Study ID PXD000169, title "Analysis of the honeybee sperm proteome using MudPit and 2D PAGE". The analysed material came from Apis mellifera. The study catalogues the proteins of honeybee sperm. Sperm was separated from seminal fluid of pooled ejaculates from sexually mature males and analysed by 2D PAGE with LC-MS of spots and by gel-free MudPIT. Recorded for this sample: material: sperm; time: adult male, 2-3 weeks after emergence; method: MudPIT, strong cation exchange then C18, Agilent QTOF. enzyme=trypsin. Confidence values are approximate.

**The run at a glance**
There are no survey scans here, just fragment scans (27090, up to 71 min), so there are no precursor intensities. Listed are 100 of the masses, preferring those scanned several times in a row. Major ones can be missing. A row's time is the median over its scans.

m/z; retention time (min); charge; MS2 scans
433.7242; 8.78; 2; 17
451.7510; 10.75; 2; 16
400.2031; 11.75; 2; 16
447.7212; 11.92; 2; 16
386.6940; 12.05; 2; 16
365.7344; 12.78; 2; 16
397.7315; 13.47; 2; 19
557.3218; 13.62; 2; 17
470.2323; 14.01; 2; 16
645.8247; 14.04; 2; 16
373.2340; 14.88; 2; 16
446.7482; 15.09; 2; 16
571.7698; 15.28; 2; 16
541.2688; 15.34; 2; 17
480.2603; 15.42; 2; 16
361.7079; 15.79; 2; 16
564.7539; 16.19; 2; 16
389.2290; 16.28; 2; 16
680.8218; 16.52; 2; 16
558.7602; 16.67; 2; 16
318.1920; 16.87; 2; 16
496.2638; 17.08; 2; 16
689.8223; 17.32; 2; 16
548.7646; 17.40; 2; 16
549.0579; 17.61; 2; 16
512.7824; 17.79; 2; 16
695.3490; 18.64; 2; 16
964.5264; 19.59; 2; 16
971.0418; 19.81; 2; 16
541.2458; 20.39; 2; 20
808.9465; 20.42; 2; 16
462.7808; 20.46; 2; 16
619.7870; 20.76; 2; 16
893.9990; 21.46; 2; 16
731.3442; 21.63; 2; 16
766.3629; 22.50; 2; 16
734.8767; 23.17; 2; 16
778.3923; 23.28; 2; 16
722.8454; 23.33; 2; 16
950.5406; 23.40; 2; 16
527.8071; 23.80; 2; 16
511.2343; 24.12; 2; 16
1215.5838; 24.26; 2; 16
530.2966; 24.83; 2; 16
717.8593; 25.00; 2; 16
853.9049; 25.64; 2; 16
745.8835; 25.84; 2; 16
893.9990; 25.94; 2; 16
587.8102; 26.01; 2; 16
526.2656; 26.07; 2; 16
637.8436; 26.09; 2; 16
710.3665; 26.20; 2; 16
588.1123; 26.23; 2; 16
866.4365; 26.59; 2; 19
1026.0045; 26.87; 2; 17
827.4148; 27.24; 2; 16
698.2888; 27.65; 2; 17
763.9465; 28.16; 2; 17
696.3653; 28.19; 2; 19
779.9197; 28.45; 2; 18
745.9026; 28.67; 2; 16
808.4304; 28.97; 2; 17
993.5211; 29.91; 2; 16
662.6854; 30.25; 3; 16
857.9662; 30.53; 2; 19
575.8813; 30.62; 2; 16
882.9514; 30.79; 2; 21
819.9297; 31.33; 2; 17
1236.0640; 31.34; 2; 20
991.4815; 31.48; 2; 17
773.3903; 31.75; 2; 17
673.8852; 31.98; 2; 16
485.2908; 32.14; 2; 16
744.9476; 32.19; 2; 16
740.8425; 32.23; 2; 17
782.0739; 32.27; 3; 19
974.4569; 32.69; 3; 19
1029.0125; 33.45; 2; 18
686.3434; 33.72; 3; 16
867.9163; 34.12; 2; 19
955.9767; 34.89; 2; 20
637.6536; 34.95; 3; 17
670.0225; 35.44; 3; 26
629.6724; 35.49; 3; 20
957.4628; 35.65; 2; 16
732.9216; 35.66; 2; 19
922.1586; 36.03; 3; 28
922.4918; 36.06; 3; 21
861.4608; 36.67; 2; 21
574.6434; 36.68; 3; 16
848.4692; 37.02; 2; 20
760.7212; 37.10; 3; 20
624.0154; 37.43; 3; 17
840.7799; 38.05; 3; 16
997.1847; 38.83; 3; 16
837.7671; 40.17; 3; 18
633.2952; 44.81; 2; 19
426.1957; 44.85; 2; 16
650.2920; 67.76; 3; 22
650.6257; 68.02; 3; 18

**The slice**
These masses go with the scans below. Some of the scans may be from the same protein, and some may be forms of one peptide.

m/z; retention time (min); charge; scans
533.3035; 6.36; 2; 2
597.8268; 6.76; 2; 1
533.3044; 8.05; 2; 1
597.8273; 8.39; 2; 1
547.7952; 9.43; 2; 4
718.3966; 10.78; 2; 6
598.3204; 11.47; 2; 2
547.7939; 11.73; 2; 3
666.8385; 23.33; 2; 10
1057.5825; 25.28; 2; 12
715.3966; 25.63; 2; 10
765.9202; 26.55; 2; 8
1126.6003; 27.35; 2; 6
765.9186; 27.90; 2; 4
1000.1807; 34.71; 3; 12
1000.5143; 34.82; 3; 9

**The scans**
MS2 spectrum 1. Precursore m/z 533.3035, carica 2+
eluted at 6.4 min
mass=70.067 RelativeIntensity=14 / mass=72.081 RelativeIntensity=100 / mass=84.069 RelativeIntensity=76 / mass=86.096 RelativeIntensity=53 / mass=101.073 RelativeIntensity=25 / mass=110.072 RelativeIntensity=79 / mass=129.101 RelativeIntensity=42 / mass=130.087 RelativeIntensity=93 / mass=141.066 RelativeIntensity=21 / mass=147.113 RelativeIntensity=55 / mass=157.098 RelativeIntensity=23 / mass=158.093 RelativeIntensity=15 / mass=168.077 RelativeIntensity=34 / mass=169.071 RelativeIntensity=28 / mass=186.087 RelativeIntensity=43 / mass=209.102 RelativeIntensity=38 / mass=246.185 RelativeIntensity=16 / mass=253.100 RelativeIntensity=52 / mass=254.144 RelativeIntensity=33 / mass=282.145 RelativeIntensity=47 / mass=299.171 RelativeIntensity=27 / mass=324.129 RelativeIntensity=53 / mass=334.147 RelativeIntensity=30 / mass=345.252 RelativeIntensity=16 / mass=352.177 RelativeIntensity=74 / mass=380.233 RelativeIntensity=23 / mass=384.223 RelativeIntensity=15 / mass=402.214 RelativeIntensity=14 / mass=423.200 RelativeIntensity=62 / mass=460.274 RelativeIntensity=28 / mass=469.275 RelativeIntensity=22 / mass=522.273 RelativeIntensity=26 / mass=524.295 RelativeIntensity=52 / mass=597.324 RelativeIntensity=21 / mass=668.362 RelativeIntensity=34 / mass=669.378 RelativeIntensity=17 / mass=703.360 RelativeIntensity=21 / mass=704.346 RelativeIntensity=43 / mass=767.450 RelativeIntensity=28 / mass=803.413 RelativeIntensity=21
What each peak is: 72.081 is immonium V, 86.096 is immonium L/I, 101.073 is a1, 110.072 is immonium H, 129.101 is y1-H2O, 130.087 is y1-NH3, 147.113 is y1, 158.093 is a2, 168.077 is b2-H2O, 186.087 is b2, 209.102 is internal AH, 246.185 is y2, 282.145 is b3-NH3, 299.171 is b3, 324.129 is internal AHD, 345.252 is y3, 352.177 is b7-H2O 2+, 380.233 is b4-H2O, 384.223 is y7 2+, 402.214 is b8-NH3 2+, 423.200 is internal VAHD, 460.274 is y4, 469.275 is b5, 524.295 is precursor-H2O 2+, 597.324 is y5, 668.362 is y6, 703.360 is b7-H2O, 704.346 is b7-NH3, 767.450 is y7, 803.413 is b8-NH3
Match: QGIVAHDVVK (prob. 99%)
Protein: Triokinase/FMN cyclase (413697, A0A7M7R9E1)

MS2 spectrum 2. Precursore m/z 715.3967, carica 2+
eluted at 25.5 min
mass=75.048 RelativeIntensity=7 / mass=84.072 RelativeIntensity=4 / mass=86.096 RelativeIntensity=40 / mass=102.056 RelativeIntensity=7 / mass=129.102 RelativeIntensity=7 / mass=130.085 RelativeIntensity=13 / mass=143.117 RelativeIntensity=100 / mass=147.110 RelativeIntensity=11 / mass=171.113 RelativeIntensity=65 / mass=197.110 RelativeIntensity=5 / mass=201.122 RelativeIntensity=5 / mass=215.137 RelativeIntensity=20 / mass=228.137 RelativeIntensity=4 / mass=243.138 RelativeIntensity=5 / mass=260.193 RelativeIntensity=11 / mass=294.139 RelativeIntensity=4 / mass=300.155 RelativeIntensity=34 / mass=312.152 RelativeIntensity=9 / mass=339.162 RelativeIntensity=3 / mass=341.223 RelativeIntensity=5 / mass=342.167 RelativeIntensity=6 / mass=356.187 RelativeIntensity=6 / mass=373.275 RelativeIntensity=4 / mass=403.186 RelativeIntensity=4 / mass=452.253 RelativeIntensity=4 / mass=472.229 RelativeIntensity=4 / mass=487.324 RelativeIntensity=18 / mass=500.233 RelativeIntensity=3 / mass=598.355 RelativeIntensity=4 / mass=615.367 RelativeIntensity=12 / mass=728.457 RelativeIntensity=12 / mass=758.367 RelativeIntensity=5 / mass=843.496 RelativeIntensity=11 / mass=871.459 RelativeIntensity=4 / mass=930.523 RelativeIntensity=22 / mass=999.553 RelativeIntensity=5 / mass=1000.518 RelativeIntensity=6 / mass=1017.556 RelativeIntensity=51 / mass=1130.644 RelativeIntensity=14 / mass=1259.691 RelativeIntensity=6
What each peak is: 86.096 is immonium L/I, 102.056 is immonium E, 129.102 is y1-H2O, 130.085 is y1-NH3, 143.117 is a2, 147.110 is y1, 171.113 is b2, 201.122 is internal LS, 215.137 is internal IE-CO, 228.137 is internal NL, 243.138 is internal IE, 260.193 is y2, 300.155 is b3, 341.223 is internal NLL, 356.187 is internal LQN, 373.275 is y3, 403.186 is internal LSSD, 487.324 is y4, 598.355 is y5-NH3, 615.367 is y5, 728.457 is y6, 843.496 is y7, 930.523 is y8, 999.553 is y9-H2O, 1000.518 is y9-NH3, 1017.556 is y9, 1130.644 is y10, 1259.691 is y11
Match: GIELSSDLQNLLK (prob. 99%)
Protein: Triokinase/FMN cyclase (413697, A0A7M7R9E1)

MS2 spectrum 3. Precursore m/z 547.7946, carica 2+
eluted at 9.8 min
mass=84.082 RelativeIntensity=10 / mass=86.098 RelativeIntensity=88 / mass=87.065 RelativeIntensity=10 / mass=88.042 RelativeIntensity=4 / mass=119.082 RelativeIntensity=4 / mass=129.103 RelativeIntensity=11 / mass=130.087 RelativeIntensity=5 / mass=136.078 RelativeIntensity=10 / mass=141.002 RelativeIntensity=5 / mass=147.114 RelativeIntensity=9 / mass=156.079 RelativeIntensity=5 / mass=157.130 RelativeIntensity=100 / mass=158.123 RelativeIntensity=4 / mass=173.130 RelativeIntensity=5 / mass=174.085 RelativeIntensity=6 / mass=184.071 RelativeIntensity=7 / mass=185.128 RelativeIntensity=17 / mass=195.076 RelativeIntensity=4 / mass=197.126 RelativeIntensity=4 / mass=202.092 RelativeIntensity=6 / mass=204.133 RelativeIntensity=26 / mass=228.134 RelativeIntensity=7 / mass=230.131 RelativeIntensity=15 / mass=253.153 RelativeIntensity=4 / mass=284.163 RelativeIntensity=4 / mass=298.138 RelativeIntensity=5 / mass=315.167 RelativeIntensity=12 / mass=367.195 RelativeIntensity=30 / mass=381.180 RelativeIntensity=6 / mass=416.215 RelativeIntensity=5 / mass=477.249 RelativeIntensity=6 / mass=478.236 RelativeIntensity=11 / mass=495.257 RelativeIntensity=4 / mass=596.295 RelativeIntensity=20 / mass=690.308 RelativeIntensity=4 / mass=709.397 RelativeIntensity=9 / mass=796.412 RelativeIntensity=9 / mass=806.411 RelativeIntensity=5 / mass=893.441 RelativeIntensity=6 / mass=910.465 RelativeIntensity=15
What each peak is: 84.082 is immonium K-NH3, 86.098 is immonium L/I, 129.103 is y1-H2O, 130.087 is y1-NH3, 136.078 is immonium Y, 147.114 is y1, 157.130 is a2, 185.128 is b2, 204.133 is y2, 228.134 is internal LN, 315.167 is internal LNS, 367.195 is y3, 416.215 is internal NSLT, 477.249 is y4-H2O, 478.236 is y4-NH3, 495.257 is y4, 596.295 is y5, 709.397 is y6, 796.412 is y7, 893.441 is y8-NH3, 910.465 is y8
Match: ALNSLTQYGK (prob. 99%)
Protein: Triokinase/FMN cyclase (413697, A0A7M7R9E1)

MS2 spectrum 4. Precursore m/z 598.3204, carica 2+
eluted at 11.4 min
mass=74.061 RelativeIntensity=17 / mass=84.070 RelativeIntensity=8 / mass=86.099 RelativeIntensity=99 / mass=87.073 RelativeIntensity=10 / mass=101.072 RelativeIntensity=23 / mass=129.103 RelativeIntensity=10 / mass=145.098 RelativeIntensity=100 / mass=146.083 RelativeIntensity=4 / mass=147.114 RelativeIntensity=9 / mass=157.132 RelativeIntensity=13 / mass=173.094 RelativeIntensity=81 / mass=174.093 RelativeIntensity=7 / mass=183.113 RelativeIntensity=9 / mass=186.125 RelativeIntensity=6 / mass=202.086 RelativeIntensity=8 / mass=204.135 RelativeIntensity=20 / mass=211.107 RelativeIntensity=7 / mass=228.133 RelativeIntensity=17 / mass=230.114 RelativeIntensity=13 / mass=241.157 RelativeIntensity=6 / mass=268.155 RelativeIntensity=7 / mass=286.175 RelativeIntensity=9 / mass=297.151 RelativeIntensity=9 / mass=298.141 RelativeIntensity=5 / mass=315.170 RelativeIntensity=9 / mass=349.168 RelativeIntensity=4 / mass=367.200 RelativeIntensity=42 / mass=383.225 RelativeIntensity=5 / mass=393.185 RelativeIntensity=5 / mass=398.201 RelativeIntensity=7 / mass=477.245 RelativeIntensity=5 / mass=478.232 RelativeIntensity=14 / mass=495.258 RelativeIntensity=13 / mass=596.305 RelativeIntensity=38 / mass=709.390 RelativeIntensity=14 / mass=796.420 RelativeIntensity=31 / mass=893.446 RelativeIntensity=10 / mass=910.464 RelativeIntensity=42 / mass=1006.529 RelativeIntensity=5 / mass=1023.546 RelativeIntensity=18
Against scan 3, this peptide measures about 101.05 Da heavier. The peaks in common include that scan's y1, y2, y3, y4, y5, y6, y7 and y8. Moved by the same mass: that scan's b2 to 286.175 (b3 here).
What each peak is: 74.061 is a1, 86.099 is immonium L/I, 101.072 is immonium Q, 129.103 is y1-H2O, 145.098 is a2, 147.114 is y1, 173.094 is b2, 186.125 is y2-H2O, 202.086 is internal NS, 204.135 is y2, 228.133 is internal LN, 230.114 is internal TQ, 286.175 is b3, 297.151 is internal LNS-H2O, 315.170 is internal LNS, 367.200 is y3, 477.245 is y4-H2O, 478.232 is y4-NH3, 495.258 is y4, 596.305 is y5, 709.390 is y6, 796.420 is y7, 893.446 is y8-NH3, 910.464 is y8, 1006.529 is y9-NH3, 1023.546 is y9
Match: TALNSLTQYGK (prob. 99%)
Protein: Triokinase/FMN cyclase (413697, A0A7M7R9E1)

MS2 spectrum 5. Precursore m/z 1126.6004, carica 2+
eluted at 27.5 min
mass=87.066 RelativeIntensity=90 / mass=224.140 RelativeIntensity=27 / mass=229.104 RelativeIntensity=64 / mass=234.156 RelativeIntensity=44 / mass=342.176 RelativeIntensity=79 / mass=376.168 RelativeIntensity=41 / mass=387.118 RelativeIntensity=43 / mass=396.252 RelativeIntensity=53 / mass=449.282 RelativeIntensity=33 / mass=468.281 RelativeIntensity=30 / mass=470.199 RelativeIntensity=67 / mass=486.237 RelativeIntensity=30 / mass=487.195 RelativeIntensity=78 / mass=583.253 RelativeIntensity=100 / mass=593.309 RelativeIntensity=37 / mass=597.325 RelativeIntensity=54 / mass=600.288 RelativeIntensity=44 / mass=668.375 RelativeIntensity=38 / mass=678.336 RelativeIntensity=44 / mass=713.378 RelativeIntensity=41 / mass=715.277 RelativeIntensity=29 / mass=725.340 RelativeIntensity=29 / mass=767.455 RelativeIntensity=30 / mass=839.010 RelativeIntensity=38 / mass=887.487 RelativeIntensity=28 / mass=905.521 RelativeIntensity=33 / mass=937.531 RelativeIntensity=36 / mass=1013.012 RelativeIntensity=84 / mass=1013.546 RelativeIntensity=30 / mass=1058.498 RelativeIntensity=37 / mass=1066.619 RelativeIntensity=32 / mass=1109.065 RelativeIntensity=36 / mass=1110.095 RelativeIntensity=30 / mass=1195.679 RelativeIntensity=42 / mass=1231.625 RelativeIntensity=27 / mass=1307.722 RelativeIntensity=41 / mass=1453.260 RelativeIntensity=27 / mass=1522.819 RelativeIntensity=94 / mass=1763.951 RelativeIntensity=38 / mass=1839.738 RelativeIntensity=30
Compared with scan 1, the neutral mass is about 1186.59 Da heavier. Recurring here: scan 1's y5, y6 and y7.
What each peak is: 342.176 is b3, 597.325 is y5, 600.288 is b6-NH3, 668.375 is y6, 713.378 is b7-NH3, 767.455 is y7, 937.531 is y9, 1013.012 is y19 2+, 1307.722 is y12, 1522.819 is y14, 1763.951 is y17
Match: INNFGALSQLEQGIVAHDVVK (prob. 90%)
Protein: Triokinase/FMN cyclase (413697, A0A7M7R9E1)

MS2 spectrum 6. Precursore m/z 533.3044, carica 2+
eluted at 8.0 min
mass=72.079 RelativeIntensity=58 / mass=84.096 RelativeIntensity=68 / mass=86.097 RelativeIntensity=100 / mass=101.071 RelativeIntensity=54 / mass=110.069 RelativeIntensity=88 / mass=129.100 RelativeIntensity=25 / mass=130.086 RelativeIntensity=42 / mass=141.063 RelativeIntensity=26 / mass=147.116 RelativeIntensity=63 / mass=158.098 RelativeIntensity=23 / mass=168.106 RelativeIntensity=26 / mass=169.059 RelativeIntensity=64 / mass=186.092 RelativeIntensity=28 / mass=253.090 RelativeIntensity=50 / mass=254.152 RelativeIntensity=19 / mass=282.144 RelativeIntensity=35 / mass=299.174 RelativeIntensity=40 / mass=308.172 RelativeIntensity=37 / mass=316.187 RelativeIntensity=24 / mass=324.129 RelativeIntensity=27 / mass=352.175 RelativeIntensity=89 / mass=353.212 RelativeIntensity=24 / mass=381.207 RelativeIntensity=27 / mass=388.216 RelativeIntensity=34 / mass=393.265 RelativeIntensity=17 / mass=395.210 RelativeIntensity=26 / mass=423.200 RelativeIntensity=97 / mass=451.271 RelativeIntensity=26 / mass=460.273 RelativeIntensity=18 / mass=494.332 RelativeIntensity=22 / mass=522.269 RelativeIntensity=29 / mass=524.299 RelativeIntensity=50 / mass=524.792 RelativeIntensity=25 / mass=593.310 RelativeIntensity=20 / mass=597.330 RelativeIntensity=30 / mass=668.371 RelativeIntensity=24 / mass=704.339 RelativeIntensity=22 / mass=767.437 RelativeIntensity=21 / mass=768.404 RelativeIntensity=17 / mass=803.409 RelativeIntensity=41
The same precursor as scan 1, but 2 min later. Recurring here: scan 1's b2, b3, y1, y4, y5, y6 and y7.
What each peak is: 72.079 is immonium V, 86.097 is immonium L/I, 101.071 is a1, 110.069 is immonium H, 129.100 is y1-H2O, 130.086 is y1-NH3, 147.116 is y1, 158.098 is a2, 169.059 is b2-NH3, 186.092 is b2, 253.090 is internal HD, 282.144 is b3-NH3, 299.174 is b3, 308.172 is internal VAH, 324.129 is internal AHD, 352.175 is b7-H2O 2+, 381.207 is b4-NH3, 423.200 is internal VAHD, 451.271 is b5-H2O, 460.273 is y4, 524.299 is precursor-H2O 2+, 524.792 is precursor-NH3 2+, 597.330 is y5, 668.371 is y6, 704.339 is b7-NH3, 767.437 is y7, 803.409 is b8-NH3
Match: QGIVAHDVVK (prob. 99%)
Protein: Triokinase/FMN cyclase (413697, A0A7M7R9E1)

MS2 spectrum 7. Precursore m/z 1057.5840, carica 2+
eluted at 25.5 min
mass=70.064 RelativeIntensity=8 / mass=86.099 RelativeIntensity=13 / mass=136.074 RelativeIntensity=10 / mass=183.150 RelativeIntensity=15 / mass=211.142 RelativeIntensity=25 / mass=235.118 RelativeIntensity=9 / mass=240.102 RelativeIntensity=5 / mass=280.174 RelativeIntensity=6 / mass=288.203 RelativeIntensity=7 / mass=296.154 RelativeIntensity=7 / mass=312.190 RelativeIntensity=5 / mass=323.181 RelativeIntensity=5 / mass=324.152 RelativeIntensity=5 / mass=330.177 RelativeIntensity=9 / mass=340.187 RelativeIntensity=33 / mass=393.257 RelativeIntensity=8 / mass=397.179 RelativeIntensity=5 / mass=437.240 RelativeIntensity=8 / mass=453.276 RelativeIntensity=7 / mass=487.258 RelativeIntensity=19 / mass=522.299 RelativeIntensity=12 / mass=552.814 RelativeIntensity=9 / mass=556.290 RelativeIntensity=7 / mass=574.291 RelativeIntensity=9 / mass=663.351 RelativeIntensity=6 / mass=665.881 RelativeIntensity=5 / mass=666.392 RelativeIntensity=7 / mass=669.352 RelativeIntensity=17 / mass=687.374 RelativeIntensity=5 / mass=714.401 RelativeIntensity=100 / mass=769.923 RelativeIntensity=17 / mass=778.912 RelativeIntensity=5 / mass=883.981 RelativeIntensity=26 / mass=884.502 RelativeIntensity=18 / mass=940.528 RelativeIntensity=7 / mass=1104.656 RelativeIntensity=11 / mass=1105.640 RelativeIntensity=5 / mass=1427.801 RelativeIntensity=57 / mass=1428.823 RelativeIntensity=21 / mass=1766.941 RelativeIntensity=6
What each peak is: 70.064 is immonium P, 86.099 is immonium L/I, 183.150 is internal IP-CO, 211.142 is internal IP, 288.203 is y2, 324.152 is internal EPP, 330.177 is b3-H2O, 340.187 is internal PLE, 437.240 is internal PLEP, 453.276 is internal IPLE, 552.814 is y9 2+, 665.881 is y11 2+, 666.392 is y11 2+ isotope, 669.352 is b6-H2O, 687.374 is b6, 714.401 is y12 2+, 769.923 is y13-H2O 2+, 778.912 is y13 2+, 883.981 is y15 2+, 940.528 is y16 2+, 1104.656 is y9, 1427.801 is y12, 1428.823 is y12 isotope, 1766.941 is y15
Match: FSIPLEPPEPIIQHEVIR (prob. 90%)
Protein: Triokinase/FMN cyclase (413697, A0A7M7R9E1)

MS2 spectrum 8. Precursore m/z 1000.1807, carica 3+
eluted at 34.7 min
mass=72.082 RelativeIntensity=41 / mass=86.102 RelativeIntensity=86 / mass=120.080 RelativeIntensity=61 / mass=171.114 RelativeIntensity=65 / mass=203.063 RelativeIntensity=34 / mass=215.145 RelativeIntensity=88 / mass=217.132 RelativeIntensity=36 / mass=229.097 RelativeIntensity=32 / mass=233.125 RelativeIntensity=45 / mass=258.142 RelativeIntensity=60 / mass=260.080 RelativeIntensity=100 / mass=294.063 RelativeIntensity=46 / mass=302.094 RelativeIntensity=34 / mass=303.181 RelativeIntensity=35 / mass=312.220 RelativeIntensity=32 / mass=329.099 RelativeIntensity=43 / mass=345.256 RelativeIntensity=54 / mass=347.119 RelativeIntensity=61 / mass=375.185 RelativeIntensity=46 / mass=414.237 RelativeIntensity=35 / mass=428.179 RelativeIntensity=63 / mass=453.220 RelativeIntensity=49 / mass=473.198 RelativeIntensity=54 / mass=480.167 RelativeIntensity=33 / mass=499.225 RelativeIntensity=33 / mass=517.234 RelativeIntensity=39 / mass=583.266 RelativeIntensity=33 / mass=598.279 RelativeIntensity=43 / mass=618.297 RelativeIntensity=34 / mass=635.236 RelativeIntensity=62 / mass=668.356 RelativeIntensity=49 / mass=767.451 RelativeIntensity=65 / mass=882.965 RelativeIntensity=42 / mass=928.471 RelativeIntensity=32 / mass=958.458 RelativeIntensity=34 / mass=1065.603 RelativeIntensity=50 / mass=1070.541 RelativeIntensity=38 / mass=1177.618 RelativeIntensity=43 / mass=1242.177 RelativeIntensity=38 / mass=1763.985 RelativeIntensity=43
Against scan 1, the neutral mass is about 1932.93 Da heavier. Recurring here: scan 1's y3, y6 and y7.
What each peak is: 72.082 is immonium V, 120.080 is immonium F, 171.114 is internal VA, 203.063 is internal DS, 229.097 is internal NN, 258.142 is internal SVA, 260.080 is b3, 329.099 is b4-H2O, 345.256 is y3, 347.119 is b4, 428.179 is b5-H2O, 499.225 is b6-H2O, 517.234 is b6, 598.279 is b7-H2O, 668.356 is y6, 767.451 is y7, 1065.603 is y10, 1177.618 is y11-NH3, 1763.985 is y17
Match: SGDSVAVMINNFGALSQLEQGIVAHDVVK (prob. 90%)
Protein: Triokinase/FMN cyclase (413697, A0A7M7R9E1)

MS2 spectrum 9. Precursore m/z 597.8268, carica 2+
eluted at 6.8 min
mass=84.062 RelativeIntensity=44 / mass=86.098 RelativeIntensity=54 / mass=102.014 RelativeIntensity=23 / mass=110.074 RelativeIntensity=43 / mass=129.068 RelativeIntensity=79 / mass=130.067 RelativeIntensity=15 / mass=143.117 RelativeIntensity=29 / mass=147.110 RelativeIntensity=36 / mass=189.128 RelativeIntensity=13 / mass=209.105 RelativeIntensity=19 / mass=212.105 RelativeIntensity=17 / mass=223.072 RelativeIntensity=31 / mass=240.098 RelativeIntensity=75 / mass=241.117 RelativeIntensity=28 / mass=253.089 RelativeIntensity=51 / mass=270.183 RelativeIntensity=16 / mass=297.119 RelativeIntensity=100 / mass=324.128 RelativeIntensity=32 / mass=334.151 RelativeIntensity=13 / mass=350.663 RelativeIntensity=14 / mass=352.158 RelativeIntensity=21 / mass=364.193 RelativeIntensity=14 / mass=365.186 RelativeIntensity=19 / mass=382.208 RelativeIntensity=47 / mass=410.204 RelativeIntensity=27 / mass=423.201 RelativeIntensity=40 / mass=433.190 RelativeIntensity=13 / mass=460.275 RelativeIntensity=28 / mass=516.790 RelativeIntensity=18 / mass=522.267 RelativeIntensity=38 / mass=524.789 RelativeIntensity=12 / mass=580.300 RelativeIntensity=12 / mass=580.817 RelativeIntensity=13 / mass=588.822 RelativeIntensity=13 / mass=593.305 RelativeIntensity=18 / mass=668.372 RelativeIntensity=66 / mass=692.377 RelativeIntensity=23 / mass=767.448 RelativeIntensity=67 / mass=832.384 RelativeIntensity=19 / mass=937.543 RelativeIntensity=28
Against scan 6, this peptide measures about 129.04 Da heavier. Shared peaks include scan 6's y1, y4, y6 and y7.
What each peak is: 86.098 is immonium L/I, 110.074 is immonium H, 147.110 is y1, 209.105 is internal AH, 240.098 is b2-H2O, 253.089 is internal HD, 270.183 is internal GIV, 297.119 is b3-H2O, 324.128 is internal AHD, 352.158 is internal HDV, 410.204 is b4-H2O, 423.201 is internal VAHD, 460.275 is y4, 524.789 is b10 2+, 580.300 is b6-H2O, 588.822 is precursor-H2O 2+, 668.372 is y6, 767.448 is y7, 832.384 is b8-H2O, 937.543 is y9
Match: EQGIVAHDVVK (prob. 99%)
Protein: Triokinase/FMN cyclase (413697, A0A7M7R9E1)

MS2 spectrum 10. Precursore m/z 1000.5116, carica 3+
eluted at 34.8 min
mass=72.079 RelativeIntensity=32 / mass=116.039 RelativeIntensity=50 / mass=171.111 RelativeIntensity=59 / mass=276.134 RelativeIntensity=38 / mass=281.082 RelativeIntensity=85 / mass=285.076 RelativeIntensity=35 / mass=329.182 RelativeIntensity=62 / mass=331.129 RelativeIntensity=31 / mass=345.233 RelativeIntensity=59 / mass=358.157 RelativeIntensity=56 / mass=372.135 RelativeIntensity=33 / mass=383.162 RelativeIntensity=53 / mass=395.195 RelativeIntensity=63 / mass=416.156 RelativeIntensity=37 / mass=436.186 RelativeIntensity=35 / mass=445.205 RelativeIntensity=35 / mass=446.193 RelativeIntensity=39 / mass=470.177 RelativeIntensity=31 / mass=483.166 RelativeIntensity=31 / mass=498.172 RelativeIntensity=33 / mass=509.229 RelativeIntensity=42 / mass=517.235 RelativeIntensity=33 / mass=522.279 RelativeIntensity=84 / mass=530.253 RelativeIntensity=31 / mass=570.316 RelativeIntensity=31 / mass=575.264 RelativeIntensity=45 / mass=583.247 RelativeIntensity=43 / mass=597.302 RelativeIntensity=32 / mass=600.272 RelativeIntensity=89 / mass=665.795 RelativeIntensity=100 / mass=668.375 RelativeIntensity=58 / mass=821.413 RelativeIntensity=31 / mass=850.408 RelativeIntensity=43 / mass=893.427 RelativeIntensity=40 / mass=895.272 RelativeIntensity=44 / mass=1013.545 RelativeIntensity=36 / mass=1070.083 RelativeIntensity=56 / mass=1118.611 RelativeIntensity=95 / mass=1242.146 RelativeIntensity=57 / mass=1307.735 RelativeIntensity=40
What each peak is: 72.079 is immonium V, 446.193 is b5, 517.235 is b6, 668.375 is y6, 1070.083 is y20 2+, 1307.735 is y12
Match: SGDSVAVMINNFGALSQLEQGIVAHDVVK at M+1 (prob. 45%); alternatively SGDSVAVMINN[+0.9840]FGALSQLEQGIVAHDVVK (prob. 5%); alternatively something unlisted (prob. 50%)
Protein: Triokinase/FMN cyclase (413697, A0A7M7R9E1), if the peptide is right

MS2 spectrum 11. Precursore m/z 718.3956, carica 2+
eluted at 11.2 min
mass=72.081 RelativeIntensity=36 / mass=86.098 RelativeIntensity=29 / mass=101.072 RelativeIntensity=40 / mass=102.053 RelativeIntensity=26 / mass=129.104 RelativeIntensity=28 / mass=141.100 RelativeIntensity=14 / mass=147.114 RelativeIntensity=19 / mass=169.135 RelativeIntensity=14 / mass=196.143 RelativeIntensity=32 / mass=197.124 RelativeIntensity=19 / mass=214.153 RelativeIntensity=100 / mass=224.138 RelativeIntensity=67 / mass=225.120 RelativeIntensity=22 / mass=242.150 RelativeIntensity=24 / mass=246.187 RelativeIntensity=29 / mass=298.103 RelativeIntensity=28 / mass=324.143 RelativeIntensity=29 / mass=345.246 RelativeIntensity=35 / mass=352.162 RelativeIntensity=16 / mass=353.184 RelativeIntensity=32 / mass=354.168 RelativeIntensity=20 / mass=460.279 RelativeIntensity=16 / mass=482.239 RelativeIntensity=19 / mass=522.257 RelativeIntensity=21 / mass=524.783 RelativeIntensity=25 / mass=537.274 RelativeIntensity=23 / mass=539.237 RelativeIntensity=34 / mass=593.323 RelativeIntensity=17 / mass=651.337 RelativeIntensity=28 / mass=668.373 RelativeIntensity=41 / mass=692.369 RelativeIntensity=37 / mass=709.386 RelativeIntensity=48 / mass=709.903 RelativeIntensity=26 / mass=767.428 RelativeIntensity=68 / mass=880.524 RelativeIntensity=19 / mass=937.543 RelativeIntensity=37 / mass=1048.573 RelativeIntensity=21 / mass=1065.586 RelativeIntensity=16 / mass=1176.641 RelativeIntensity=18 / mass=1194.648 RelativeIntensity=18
Compared with scan 9, the neutral mass is about 241.14 Da heavier. Shared peaks include that scan's y1, y4, y6 and y9.
What each peak is: 72.081 is immonium V, 86.098 is immonium L/I, 101.072 is a1, 102.053 is immonium E, 129.104 is y1-H2O, 147.114 is y1, 214.153 is a2, 224.138 is b2-H2O, 225.120 is b2-NH3, 242.150 is b2, 246.187 is y2, 345.246 is y3, 352.162 is internal HDV, 353.184 is b3-H2O, 354.168 is b3-NH3, 460.279 is y4, 482.239 is b4-NH3, 524.783 is y10-NH3 2+, 537.274 is b10-H2O 2+, 539.237 is b5-NH3, 651.337 is b6-H2O, 668.373 is y6, 709.386 is precursor-H2O 2+, 709.903 is precursor-NH3 2+, 767.428 is y7, 880.524 is y8, 937.543 is y9, 1048.573 is y10-NH3, 1065.586 is y10, 1176.641 is y11-H2O, 1194.648 is y11
Match: QLEQGIVAHDVVK (prob. 99%)
Protein: Triokinase/FMN cyclase (413697, A0A7M7R9E1)

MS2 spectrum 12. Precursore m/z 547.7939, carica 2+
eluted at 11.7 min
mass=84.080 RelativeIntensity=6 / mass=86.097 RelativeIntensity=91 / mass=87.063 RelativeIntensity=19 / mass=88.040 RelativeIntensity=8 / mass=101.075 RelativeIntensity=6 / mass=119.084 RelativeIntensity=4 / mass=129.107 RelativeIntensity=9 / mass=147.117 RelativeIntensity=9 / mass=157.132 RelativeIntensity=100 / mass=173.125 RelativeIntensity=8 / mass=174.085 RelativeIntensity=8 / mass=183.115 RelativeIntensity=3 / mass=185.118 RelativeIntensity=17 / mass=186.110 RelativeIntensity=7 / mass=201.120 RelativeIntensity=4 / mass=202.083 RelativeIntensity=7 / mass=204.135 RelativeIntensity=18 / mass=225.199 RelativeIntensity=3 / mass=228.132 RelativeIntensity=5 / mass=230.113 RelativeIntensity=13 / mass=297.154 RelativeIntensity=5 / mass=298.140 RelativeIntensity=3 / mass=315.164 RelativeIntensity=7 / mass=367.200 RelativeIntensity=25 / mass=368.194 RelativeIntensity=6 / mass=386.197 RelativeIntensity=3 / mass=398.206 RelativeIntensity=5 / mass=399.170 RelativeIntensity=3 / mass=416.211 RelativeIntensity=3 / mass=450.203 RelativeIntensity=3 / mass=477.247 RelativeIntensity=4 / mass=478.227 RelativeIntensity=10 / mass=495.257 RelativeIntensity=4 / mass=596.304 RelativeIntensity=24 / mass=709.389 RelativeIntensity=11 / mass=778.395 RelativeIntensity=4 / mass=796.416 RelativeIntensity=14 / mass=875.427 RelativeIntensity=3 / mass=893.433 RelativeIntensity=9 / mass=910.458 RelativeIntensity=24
The same precursor as scan 3, but 2 min later. Shared peaks include scan 3's y1, y2, y3, y4, y5, y6, y7 and y8.
What each peak is: 84.080 is immonium K-NH3, 86.097 is immonium L/I, 147.117 is y1, 157.132 is a2, 173.125 is internal SL-CO, 174.085 is internal NS-CO, 183.115 is internal SL-H2O, 201.120 is internal SL, 202.083 is internal NS, 204.135 is y2, 228.132 is internal LN, 230.113 is internal TQ, 297.154 is internal LNS-H2O, 315.164 is internal LNS, 367.200 is y3, 368.194 is b4-H2O, 386.197 is b4, 416.211 is internal NSLT, 450.203 is internal TQYG, 477.247 is y4-H2O, 478.227 is y4-NH3, 495.257 is y4, 596.304 is y5, 709.389 is y6, 778.395 is y7-H2O, 796.416 is y7, 893.433 is y8-NH3, 910.458 is y8
Match: ALNSLTQYGK (prob. 99%)
Protein: Triokinase/FMN cyclase (413697, A0A7M7R9E1)

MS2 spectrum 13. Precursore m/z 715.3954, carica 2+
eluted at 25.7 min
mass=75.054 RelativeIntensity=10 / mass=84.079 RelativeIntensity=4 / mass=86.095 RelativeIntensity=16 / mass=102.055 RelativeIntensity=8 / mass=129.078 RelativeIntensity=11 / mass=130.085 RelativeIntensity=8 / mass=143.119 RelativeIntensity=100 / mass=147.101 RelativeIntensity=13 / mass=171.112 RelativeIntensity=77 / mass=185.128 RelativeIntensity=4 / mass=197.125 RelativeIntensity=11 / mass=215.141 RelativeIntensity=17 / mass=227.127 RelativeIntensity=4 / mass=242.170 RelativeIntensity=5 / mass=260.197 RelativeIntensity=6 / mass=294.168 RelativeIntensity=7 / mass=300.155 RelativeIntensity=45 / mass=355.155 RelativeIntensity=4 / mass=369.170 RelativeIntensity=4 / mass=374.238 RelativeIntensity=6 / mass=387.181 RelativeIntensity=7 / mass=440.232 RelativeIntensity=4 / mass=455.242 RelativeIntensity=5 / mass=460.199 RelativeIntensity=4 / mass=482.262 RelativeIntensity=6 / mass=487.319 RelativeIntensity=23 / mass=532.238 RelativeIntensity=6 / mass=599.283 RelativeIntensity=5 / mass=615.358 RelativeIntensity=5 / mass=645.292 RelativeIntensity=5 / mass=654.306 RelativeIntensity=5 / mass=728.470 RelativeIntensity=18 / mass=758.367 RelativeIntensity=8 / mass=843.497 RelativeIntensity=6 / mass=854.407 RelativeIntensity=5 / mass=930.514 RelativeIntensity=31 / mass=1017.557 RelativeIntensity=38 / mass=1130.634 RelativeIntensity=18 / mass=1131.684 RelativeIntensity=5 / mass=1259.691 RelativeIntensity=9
The same precursor as scan 2 and at about the same time. Recurring here: that scan's y2, y4, y6, y7, y8, y9, y10 and y11.
What each peak is: 84.079 is immonium K-NH3, 86.095 is immonium L/I, 102.055 is immonium E, 130.085 is y1-NH3, 143.119 is a2, 171.112 is b2, 260.197 is y2, 300.155 is b3, 482.262 is b5-H2O, 487.319 is y4, 728.470 is y6, 843.497 is y7, 930.514 is y8, 1017.557 is y9, 1130.634 is y10, 1259.691 is y11
Match: GIELSSDLQNLLK (prob. 99%)
Protein: Triokinase/FMN cyclase (413697, A0A7M7R9E1)

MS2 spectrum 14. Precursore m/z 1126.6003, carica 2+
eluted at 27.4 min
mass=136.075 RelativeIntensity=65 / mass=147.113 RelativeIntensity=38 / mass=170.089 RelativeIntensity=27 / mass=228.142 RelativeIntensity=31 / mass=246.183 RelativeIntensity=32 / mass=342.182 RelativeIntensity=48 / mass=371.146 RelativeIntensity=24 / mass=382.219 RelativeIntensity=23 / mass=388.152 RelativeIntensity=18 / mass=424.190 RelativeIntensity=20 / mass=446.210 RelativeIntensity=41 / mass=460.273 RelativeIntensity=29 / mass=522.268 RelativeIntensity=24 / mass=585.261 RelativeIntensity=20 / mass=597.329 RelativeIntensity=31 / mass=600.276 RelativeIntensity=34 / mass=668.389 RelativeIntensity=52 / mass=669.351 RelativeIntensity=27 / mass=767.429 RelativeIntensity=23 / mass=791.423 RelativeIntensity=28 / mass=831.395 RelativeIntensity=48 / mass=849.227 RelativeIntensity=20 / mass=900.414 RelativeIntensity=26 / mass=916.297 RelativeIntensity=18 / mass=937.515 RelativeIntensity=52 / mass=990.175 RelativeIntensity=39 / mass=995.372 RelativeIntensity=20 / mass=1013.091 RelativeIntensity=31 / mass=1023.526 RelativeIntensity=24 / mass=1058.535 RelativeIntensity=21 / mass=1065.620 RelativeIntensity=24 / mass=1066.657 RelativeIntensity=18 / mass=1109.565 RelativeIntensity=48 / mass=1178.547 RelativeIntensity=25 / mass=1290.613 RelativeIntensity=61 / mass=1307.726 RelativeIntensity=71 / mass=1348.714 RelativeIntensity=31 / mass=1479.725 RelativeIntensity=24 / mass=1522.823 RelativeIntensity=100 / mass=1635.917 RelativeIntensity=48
Same precursor as scan 5 and at about the same time. Shared peaks include that scan's b3, y5, y6, y9, y12 and y14.
What each peak is: 147.113 is y1, 228.142 is b2, 246.183 is y2, 342.182 is b3, 460.273 is y4, 597.329 is y5, 600.276 is b6-NH3, 668.389 is y6, 767.429 is y7, 937.515 is y9, 1058.535 is b10, 1065.620 is y10, 1307.726 is y12, 1522.823 is y14, 1635.917 is y15
Match: INNFGALSQLEQGIVAHDVVK (prob. 99%)
Protein: Triokinase/FMN cyclase (413697, A0A7M7R9E1)

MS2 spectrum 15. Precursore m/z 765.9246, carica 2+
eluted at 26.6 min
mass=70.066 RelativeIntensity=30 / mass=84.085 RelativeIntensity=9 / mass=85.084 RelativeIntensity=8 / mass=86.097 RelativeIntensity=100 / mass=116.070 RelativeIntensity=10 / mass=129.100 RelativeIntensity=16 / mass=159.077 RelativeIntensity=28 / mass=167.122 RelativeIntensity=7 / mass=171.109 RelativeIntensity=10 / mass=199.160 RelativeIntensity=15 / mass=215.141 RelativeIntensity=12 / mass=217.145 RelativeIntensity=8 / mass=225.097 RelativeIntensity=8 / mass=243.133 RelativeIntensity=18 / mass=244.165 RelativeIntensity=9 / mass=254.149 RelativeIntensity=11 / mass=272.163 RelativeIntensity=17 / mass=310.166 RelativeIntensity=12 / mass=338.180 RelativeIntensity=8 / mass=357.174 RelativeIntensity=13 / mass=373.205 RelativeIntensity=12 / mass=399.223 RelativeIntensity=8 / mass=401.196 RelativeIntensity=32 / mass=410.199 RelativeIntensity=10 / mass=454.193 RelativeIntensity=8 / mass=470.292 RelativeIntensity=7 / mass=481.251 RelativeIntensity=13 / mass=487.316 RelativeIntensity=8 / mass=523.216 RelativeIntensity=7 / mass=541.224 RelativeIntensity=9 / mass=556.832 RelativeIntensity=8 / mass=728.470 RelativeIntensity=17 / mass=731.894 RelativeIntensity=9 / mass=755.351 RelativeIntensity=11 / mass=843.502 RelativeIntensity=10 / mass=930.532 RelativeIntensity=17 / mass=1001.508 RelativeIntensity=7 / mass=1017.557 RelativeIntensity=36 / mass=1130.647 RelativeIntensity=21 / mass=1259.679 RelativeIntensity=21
Against scan 2, the neutral mass is about 101.06 Da heavier. The peaks in common include scan 2's y4, y6, y7, y8, y9, y10 and y11. Moved by the same mass: scan 2's b2 to 272.163 (b3 here).
What each peak is: 86.097 is immonium L/I, 129.100 is y1-H2O, 159.077 is b2, 215.141 is internal IE-CO, 243.133 is internal IE, 244.165 is a3, 254.149 is b3-H2O, 272.163 is b3, 357.174 is internal DLQ, 373.205 is a4, 401.196 is b4, 470.292 is y4-NH3, 487.316 is y4, 556.832 is y10-H2O 2+, 728.470 is y6, 843.502 is y7, 930.532 is y8, 1017.557 is y9, 1130.647 is y10, 1259.679 is y11
Match: TGIELSSDLQNLLK (prob. 99%)
Protein: Triokinase/FMN cyclase (413697, A0A7M7R9E1)

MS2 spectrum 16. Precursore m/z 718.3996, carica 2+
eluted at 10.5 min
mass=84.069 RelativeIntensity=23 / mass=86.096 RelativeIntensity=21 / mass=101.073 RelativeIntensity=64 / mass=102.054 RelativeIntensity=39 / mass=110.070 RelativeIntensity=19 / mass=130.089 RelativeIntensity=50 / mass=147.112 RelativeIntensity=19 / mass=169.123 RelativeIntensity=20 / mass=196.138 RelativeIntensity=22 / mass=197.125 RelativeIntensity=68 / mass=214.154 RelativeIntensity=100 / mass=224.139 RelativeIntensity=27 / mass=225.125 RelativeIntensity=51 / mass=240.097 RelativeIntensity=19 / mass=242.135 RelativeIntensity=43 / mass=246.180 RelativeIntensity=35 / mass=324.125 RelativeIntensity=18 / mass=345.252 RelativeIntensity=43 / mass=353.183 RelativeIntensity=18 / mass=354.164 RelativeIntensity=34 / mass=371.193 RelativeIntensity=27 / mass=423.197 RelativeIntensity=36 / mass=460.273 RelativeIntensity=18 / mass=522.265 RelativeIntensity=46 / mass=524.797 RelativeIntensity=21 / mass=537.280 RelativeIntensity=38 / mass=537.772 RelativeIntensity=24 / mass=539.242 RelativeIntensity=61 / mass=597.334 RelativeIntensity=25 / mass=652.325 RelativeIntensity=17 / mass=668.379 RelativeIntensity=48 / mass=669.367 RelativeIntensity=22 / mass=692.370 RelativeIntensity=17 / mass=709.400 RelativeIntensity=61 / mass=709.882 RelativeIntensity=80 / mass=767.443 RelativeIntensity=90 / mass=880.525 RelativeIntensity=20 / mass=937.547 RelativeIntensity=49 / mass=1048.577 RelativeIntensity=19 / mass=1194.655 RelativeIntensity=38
The same precursor as scan 11. Shared peaks include scan 11's y2, y3, y4, y6, y7, y8, y9 and y11.
What each peak is: 86.096 is immonium L/I, 101.073 is a1, 102.054 is immonium E, 110.070 is immonium H, 130.089 is y1-NH3, 147.112 is y1, 214.154 is a2, 224.139 is b2-H2O, 225.125 is b2-NH3, 246.180 is y2, 324.125 is internal AHD, 345.252 is y3, 353.183 is b3-H2O, 354.164 is b3-NH3, 371.193 is b3, 423.197 is internal VAHD, 460.273 is y4, 524.797 is y10-NH3 2+, 537.280 is b10-H2O 2+, 537.772 is b10-NH3 2+, 539.242 is b5-NH3, 597.334 is y5, 652.325 is b6-NH3, 668.379 is y6, 669.367 is b6, 709.400 is precursor-H2O 2+, 709.882 is precursor-NH3 2+, 767.443 is y7, 880.525 is y8, 937.547 is y9, 1048.577 is y10-NH3, 1194.655 is y11
Match: QLEQGIVAHDVVK (prob. 99%)
Protein: Triokinase/FMN cyclase (413697, A0A7M7R9E1)

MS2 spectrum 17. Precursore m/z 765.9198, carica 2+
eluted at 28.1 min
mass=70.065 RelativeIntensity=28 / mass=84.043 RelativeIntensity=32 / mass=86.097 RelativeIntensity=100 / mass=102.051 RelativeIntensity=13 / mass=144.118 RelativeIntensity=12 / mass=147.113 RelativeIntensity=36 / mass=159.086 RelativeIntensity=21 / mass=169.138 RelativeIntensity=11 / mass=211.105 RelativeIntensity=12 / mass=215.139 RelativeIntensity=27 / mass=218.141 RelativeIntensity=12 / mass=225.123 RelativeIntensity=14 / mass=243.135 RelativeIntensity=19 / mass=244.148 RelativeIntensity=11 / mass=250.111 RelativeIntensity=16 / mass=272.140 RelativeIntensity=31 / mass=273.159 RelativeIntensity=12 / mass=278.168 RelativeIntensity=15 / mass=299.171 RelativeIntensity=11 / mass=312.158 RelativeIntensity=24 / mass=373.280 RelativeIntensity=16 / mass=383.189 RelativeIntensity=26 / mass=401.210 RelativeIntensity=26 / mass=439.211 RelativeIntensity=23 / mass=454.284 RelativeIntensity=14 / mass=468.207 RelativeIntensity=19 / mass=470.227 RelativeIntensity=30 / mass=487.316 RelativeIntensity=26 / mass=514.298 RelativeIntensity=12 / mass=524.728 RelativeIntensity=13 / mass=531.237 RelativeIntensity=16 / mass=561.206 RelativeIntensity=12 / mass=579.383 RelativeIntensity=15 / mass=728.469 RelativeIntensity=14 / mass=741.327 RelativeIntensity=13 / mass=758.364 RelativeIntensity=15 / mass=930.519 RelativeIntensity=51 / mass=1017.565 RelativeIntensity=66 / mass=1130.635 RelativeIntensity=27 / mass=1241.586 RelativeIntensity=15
Same precursor as scan 15, but 2 min later. The peaks in common include that scan's y4, y6, y8, y9 and y10.
What each peak is: 84.043 is immonium E-H2O, 86.097 is immonium L/I, 147.113 is y1, 215.139 is internal IE-CO, 225.123 is internal IE-H2O, 243.135 is internal IE, 373.280 is y3, 383.189 is b4-H2O, 401.210 is b4, 487.316 is y4, 514.298 is b5, 728.469 is y6, 930.519 is y8, 1017.565 is y9, 1130.635 is y10
Match: TGIELSSDLQNLLK (prob. 99%)
Protein: Triokinase/FMN cyclase (413697, A0A7M7R9E1)

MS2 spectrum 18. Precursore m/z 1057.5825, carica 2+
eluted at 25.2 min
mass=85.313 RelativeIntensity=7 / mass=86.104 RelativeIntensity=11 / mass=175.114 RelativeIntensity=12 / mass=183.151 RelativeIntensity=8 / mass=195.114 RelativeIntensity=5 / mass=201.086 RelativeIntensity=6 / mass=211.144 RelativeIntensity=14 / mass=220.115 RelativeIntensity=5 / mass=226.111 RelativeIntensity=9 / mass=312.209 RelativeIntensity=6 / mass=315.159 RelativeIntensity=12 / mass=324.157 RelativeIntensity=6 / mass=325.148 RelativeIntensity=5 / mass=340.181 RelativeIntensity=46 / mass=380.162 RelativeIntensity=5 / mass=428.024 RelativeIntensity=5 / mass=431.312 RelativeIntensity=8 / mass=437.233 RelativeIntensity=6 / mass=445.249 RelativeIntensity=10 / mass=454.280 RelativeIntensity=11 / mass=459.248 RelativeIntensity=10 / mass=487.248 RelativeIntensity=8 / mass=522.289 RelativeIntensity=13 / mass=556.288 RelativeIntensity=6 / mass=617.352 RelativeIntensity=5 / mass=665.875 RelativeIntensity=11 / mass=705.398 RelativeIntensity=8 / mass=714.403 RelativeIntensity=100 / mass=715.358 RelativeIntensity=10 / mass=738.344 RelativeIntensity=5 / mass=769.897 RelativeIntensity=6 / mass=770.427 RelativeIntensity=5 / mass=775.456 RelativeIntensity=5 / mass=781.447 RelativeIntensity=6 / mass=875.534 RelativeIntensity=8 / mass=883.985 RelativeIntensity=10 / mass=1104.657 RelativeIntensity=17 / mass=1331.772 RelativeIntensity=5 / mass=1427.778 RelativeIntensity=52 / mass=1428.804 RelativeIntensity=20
The same precursor as scan 7 and at about the same time. Recurring here: scan 7's y9, y11 2+, y12, y12 2+ and y15 2+.
What each peak is: 175.114 is y1, 183.151 is internal IP-CO, 195.114 is internal PP, 211.144 is internal IP, 324.157 is internal EPP, 340.181 is internal PLE, 437.233 is internal PLEP, 445.249 is b4, 617.352 is y10 2+, 665.875 is y11 2+, 705.398 is y12-H2O 2+, 714.403 is y12 2+, 769.897 is y13-H2O 2+, 770.427 is y13-NH3 2+, 781.447 is y6, 883.985 is y15 2+, 1104.657 is y9, 1427.778 is y12, 1428.804 is y12 isotope
Match: FSIPLEPPEPIIQHEVIR (prob. 90%)
Protein: Triokinase/FMN cyclase (413697, A0A7M7R9E1)

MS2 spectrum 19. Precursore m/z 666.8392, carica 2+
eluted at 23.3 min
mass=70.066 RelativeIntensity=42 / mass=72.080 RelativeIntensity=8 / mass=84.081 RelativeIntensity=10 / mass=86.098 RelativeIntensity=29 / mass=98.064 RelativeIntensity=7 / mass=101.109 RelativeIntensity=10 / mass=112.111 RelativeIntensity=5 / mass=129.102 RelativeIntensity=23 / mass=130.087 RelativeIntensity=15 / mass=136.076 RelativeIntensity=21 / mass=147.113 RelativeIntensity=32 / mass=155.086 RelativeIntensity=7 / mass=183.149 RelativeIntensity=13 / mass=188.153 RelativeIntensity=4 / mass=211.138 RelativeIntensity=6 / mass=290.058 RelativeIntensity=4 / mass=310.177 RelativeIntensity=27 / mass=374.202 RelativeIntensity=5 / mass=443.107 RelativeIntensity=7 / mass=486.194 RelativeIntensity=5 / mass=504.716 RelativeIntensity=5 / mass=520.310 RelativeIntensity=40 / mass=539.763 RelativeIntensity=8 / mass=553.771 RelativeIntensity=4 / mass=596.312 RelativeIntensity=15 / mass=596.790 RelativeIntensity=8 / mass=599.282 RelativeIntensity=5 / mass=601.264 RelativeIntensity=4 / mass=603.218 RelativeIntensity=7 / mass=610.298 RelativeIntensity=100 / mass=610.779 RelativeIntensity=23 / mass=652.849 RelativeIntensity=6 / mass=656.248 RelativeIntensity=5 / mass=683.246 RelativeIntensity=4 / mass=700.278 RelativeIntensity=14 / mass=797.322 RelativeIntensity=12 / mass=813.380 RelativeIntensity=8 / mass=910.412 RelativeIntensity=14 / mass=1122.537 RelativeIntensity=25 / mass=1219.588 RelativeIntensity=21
What each peak is: none made
Match: none found

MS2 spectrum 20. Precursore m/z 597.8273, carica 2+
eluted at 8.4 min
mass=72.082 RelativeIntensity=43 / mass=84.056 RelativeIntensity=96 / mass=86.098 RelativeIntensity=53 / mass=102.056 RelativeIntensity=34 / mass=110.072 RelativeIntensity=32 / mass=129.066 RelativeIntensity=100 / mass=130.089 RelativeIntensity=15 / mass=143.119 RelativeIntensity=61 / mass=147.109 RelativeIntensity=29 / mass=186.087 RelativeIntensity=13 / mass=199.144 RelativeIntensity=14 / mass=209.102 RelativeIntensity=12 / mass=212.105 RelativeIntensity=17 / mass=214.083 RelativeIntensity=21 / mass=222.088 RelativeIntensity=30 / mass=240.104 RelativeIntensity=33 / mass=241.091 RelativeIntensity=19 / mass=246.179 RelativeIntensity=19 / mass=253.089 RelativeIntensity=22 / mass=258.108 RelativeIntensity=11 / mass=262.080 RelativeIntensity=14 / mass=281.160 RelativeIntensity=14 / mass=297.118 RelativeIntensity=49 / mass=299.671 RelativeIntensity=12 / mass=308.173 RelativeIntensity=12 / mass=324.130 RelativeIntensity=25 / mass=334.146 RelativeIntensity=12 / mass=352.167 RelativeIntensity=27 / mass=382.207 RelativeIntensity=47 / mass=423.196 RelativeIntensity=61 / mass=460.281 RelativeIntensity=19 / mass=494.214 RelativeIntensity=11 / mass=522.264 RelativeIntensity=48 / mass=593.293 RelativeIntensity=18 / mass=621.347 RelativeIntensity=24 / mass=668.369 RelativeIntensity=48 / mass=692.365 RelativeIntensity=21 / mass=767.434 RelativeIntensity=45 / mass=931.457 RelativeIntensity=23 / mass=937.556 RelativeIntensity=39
Same precursor as scan 9, but 2 min later. The peaks in common include that scan's y1, y4, y6, y7 and y9.
What each peak is: 72.082 is immonium V, 86.098 is immonium L/I, 102.056 is a1, 110.072 is immonium H, 130.089 is y1-NH3, 147.109 is y1, 186.087 is internal QG, 199.144 is internal VV, 209.102 is internal AH, 246.179 is y2, 253.089 is internal HD, 258.108 is b2, 297.118 is b3-H2O, 308.173 is internal VAH, 324.130 is internal AHD, 423.196 is internal VAHD, 460.281 is y4, 668.369 is y6, 767.434 is y7, 931.457 is b9-H2O, 937.556 is y9
Match: EQGIVAHDVVK (prob. 99%)
Protein: Triokinase/FMN cyclase (413697, A0A7M7R9E1)

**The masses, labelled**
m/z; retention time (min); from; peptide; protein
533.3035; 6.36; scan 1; QGIVAHDVVK; Triokinase/FMN cyclase (A0A7M7R9E1)
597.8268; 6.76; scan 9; EQGIVAHDVVK; Triokinase/FMN cyclase (A0A7M7R9E1)
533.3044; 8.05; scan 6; QGIVAHDVVK; Triokinase/FMN cyclase (A0A7M7R9E1)
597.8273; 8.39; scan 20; EQGIVAHDVVK; Triokinase/FMN cyclase (A0A7M7R9E1)
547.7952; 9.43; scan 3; ALNSLTQYGK; Triokinase/FMN cyclase (A0A7M7R9E1)
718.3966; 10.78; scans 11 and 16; QLEQGIVAHDVVK; Triokinase/FMN cyclase (A0A7M7R9E1)
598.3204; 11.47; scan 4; TALNSLTQYGK; Triokinase/FMN cyclase (A0A7M7R9E1)
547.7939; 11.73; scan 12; ALNSLTQYGK; Triokinase/FMN cyclase (A0A7M7R9E1)
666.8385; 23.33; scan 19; not assigned; -
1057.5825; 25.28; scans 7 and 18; FSIPLEPPEPIIQHEVIR; Triokinase/FMN cyclase (A0A7M7R9E1)
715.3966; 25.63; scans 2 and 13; GIELSSDLQNLLK; Triokinase/FMN cyclase (A0A7M7R9E1)
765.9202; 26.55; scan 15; TGIELSSDLQNLLK; Triokinase/FMN cyclase (A0A7M7R9E1)
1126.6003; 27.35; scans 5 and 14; INNFGALSQLEQGIVAHDVVK; Triokinase/FMN cyclase (A0A7M7R9E1)
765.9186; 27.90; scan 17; TGIELSSDLQNLLK; Triokinase/FMN cyclase (A0A7M7R9E1)
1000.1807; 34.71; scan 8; SGDSVAVMINNFGALSQLEQGIVAHDVVK; Triokinase/FMN cyclase (A0A7M7R9E1)
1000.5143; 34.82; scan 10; SGDSVAVMINNFGALSQLEQGIVAHDVVK at M+1 (only a guess); Triokinase/FMN cyclase (A0A7M7R9E1), if the peptide is right

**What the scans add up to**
- Scans 1, 2, 3, 4, 5, 6, 7, 8, 9, 11, 12, 13, 14, 15, 16, 17, 18 and 20: 10 peptides of Triokinase/FMN cyclase (413697, A0A7M7R9E1). These scans cover residues 300-328, 387-404, 409-422 and 526-536 of its 627 residues. Scan 10 may belong here too.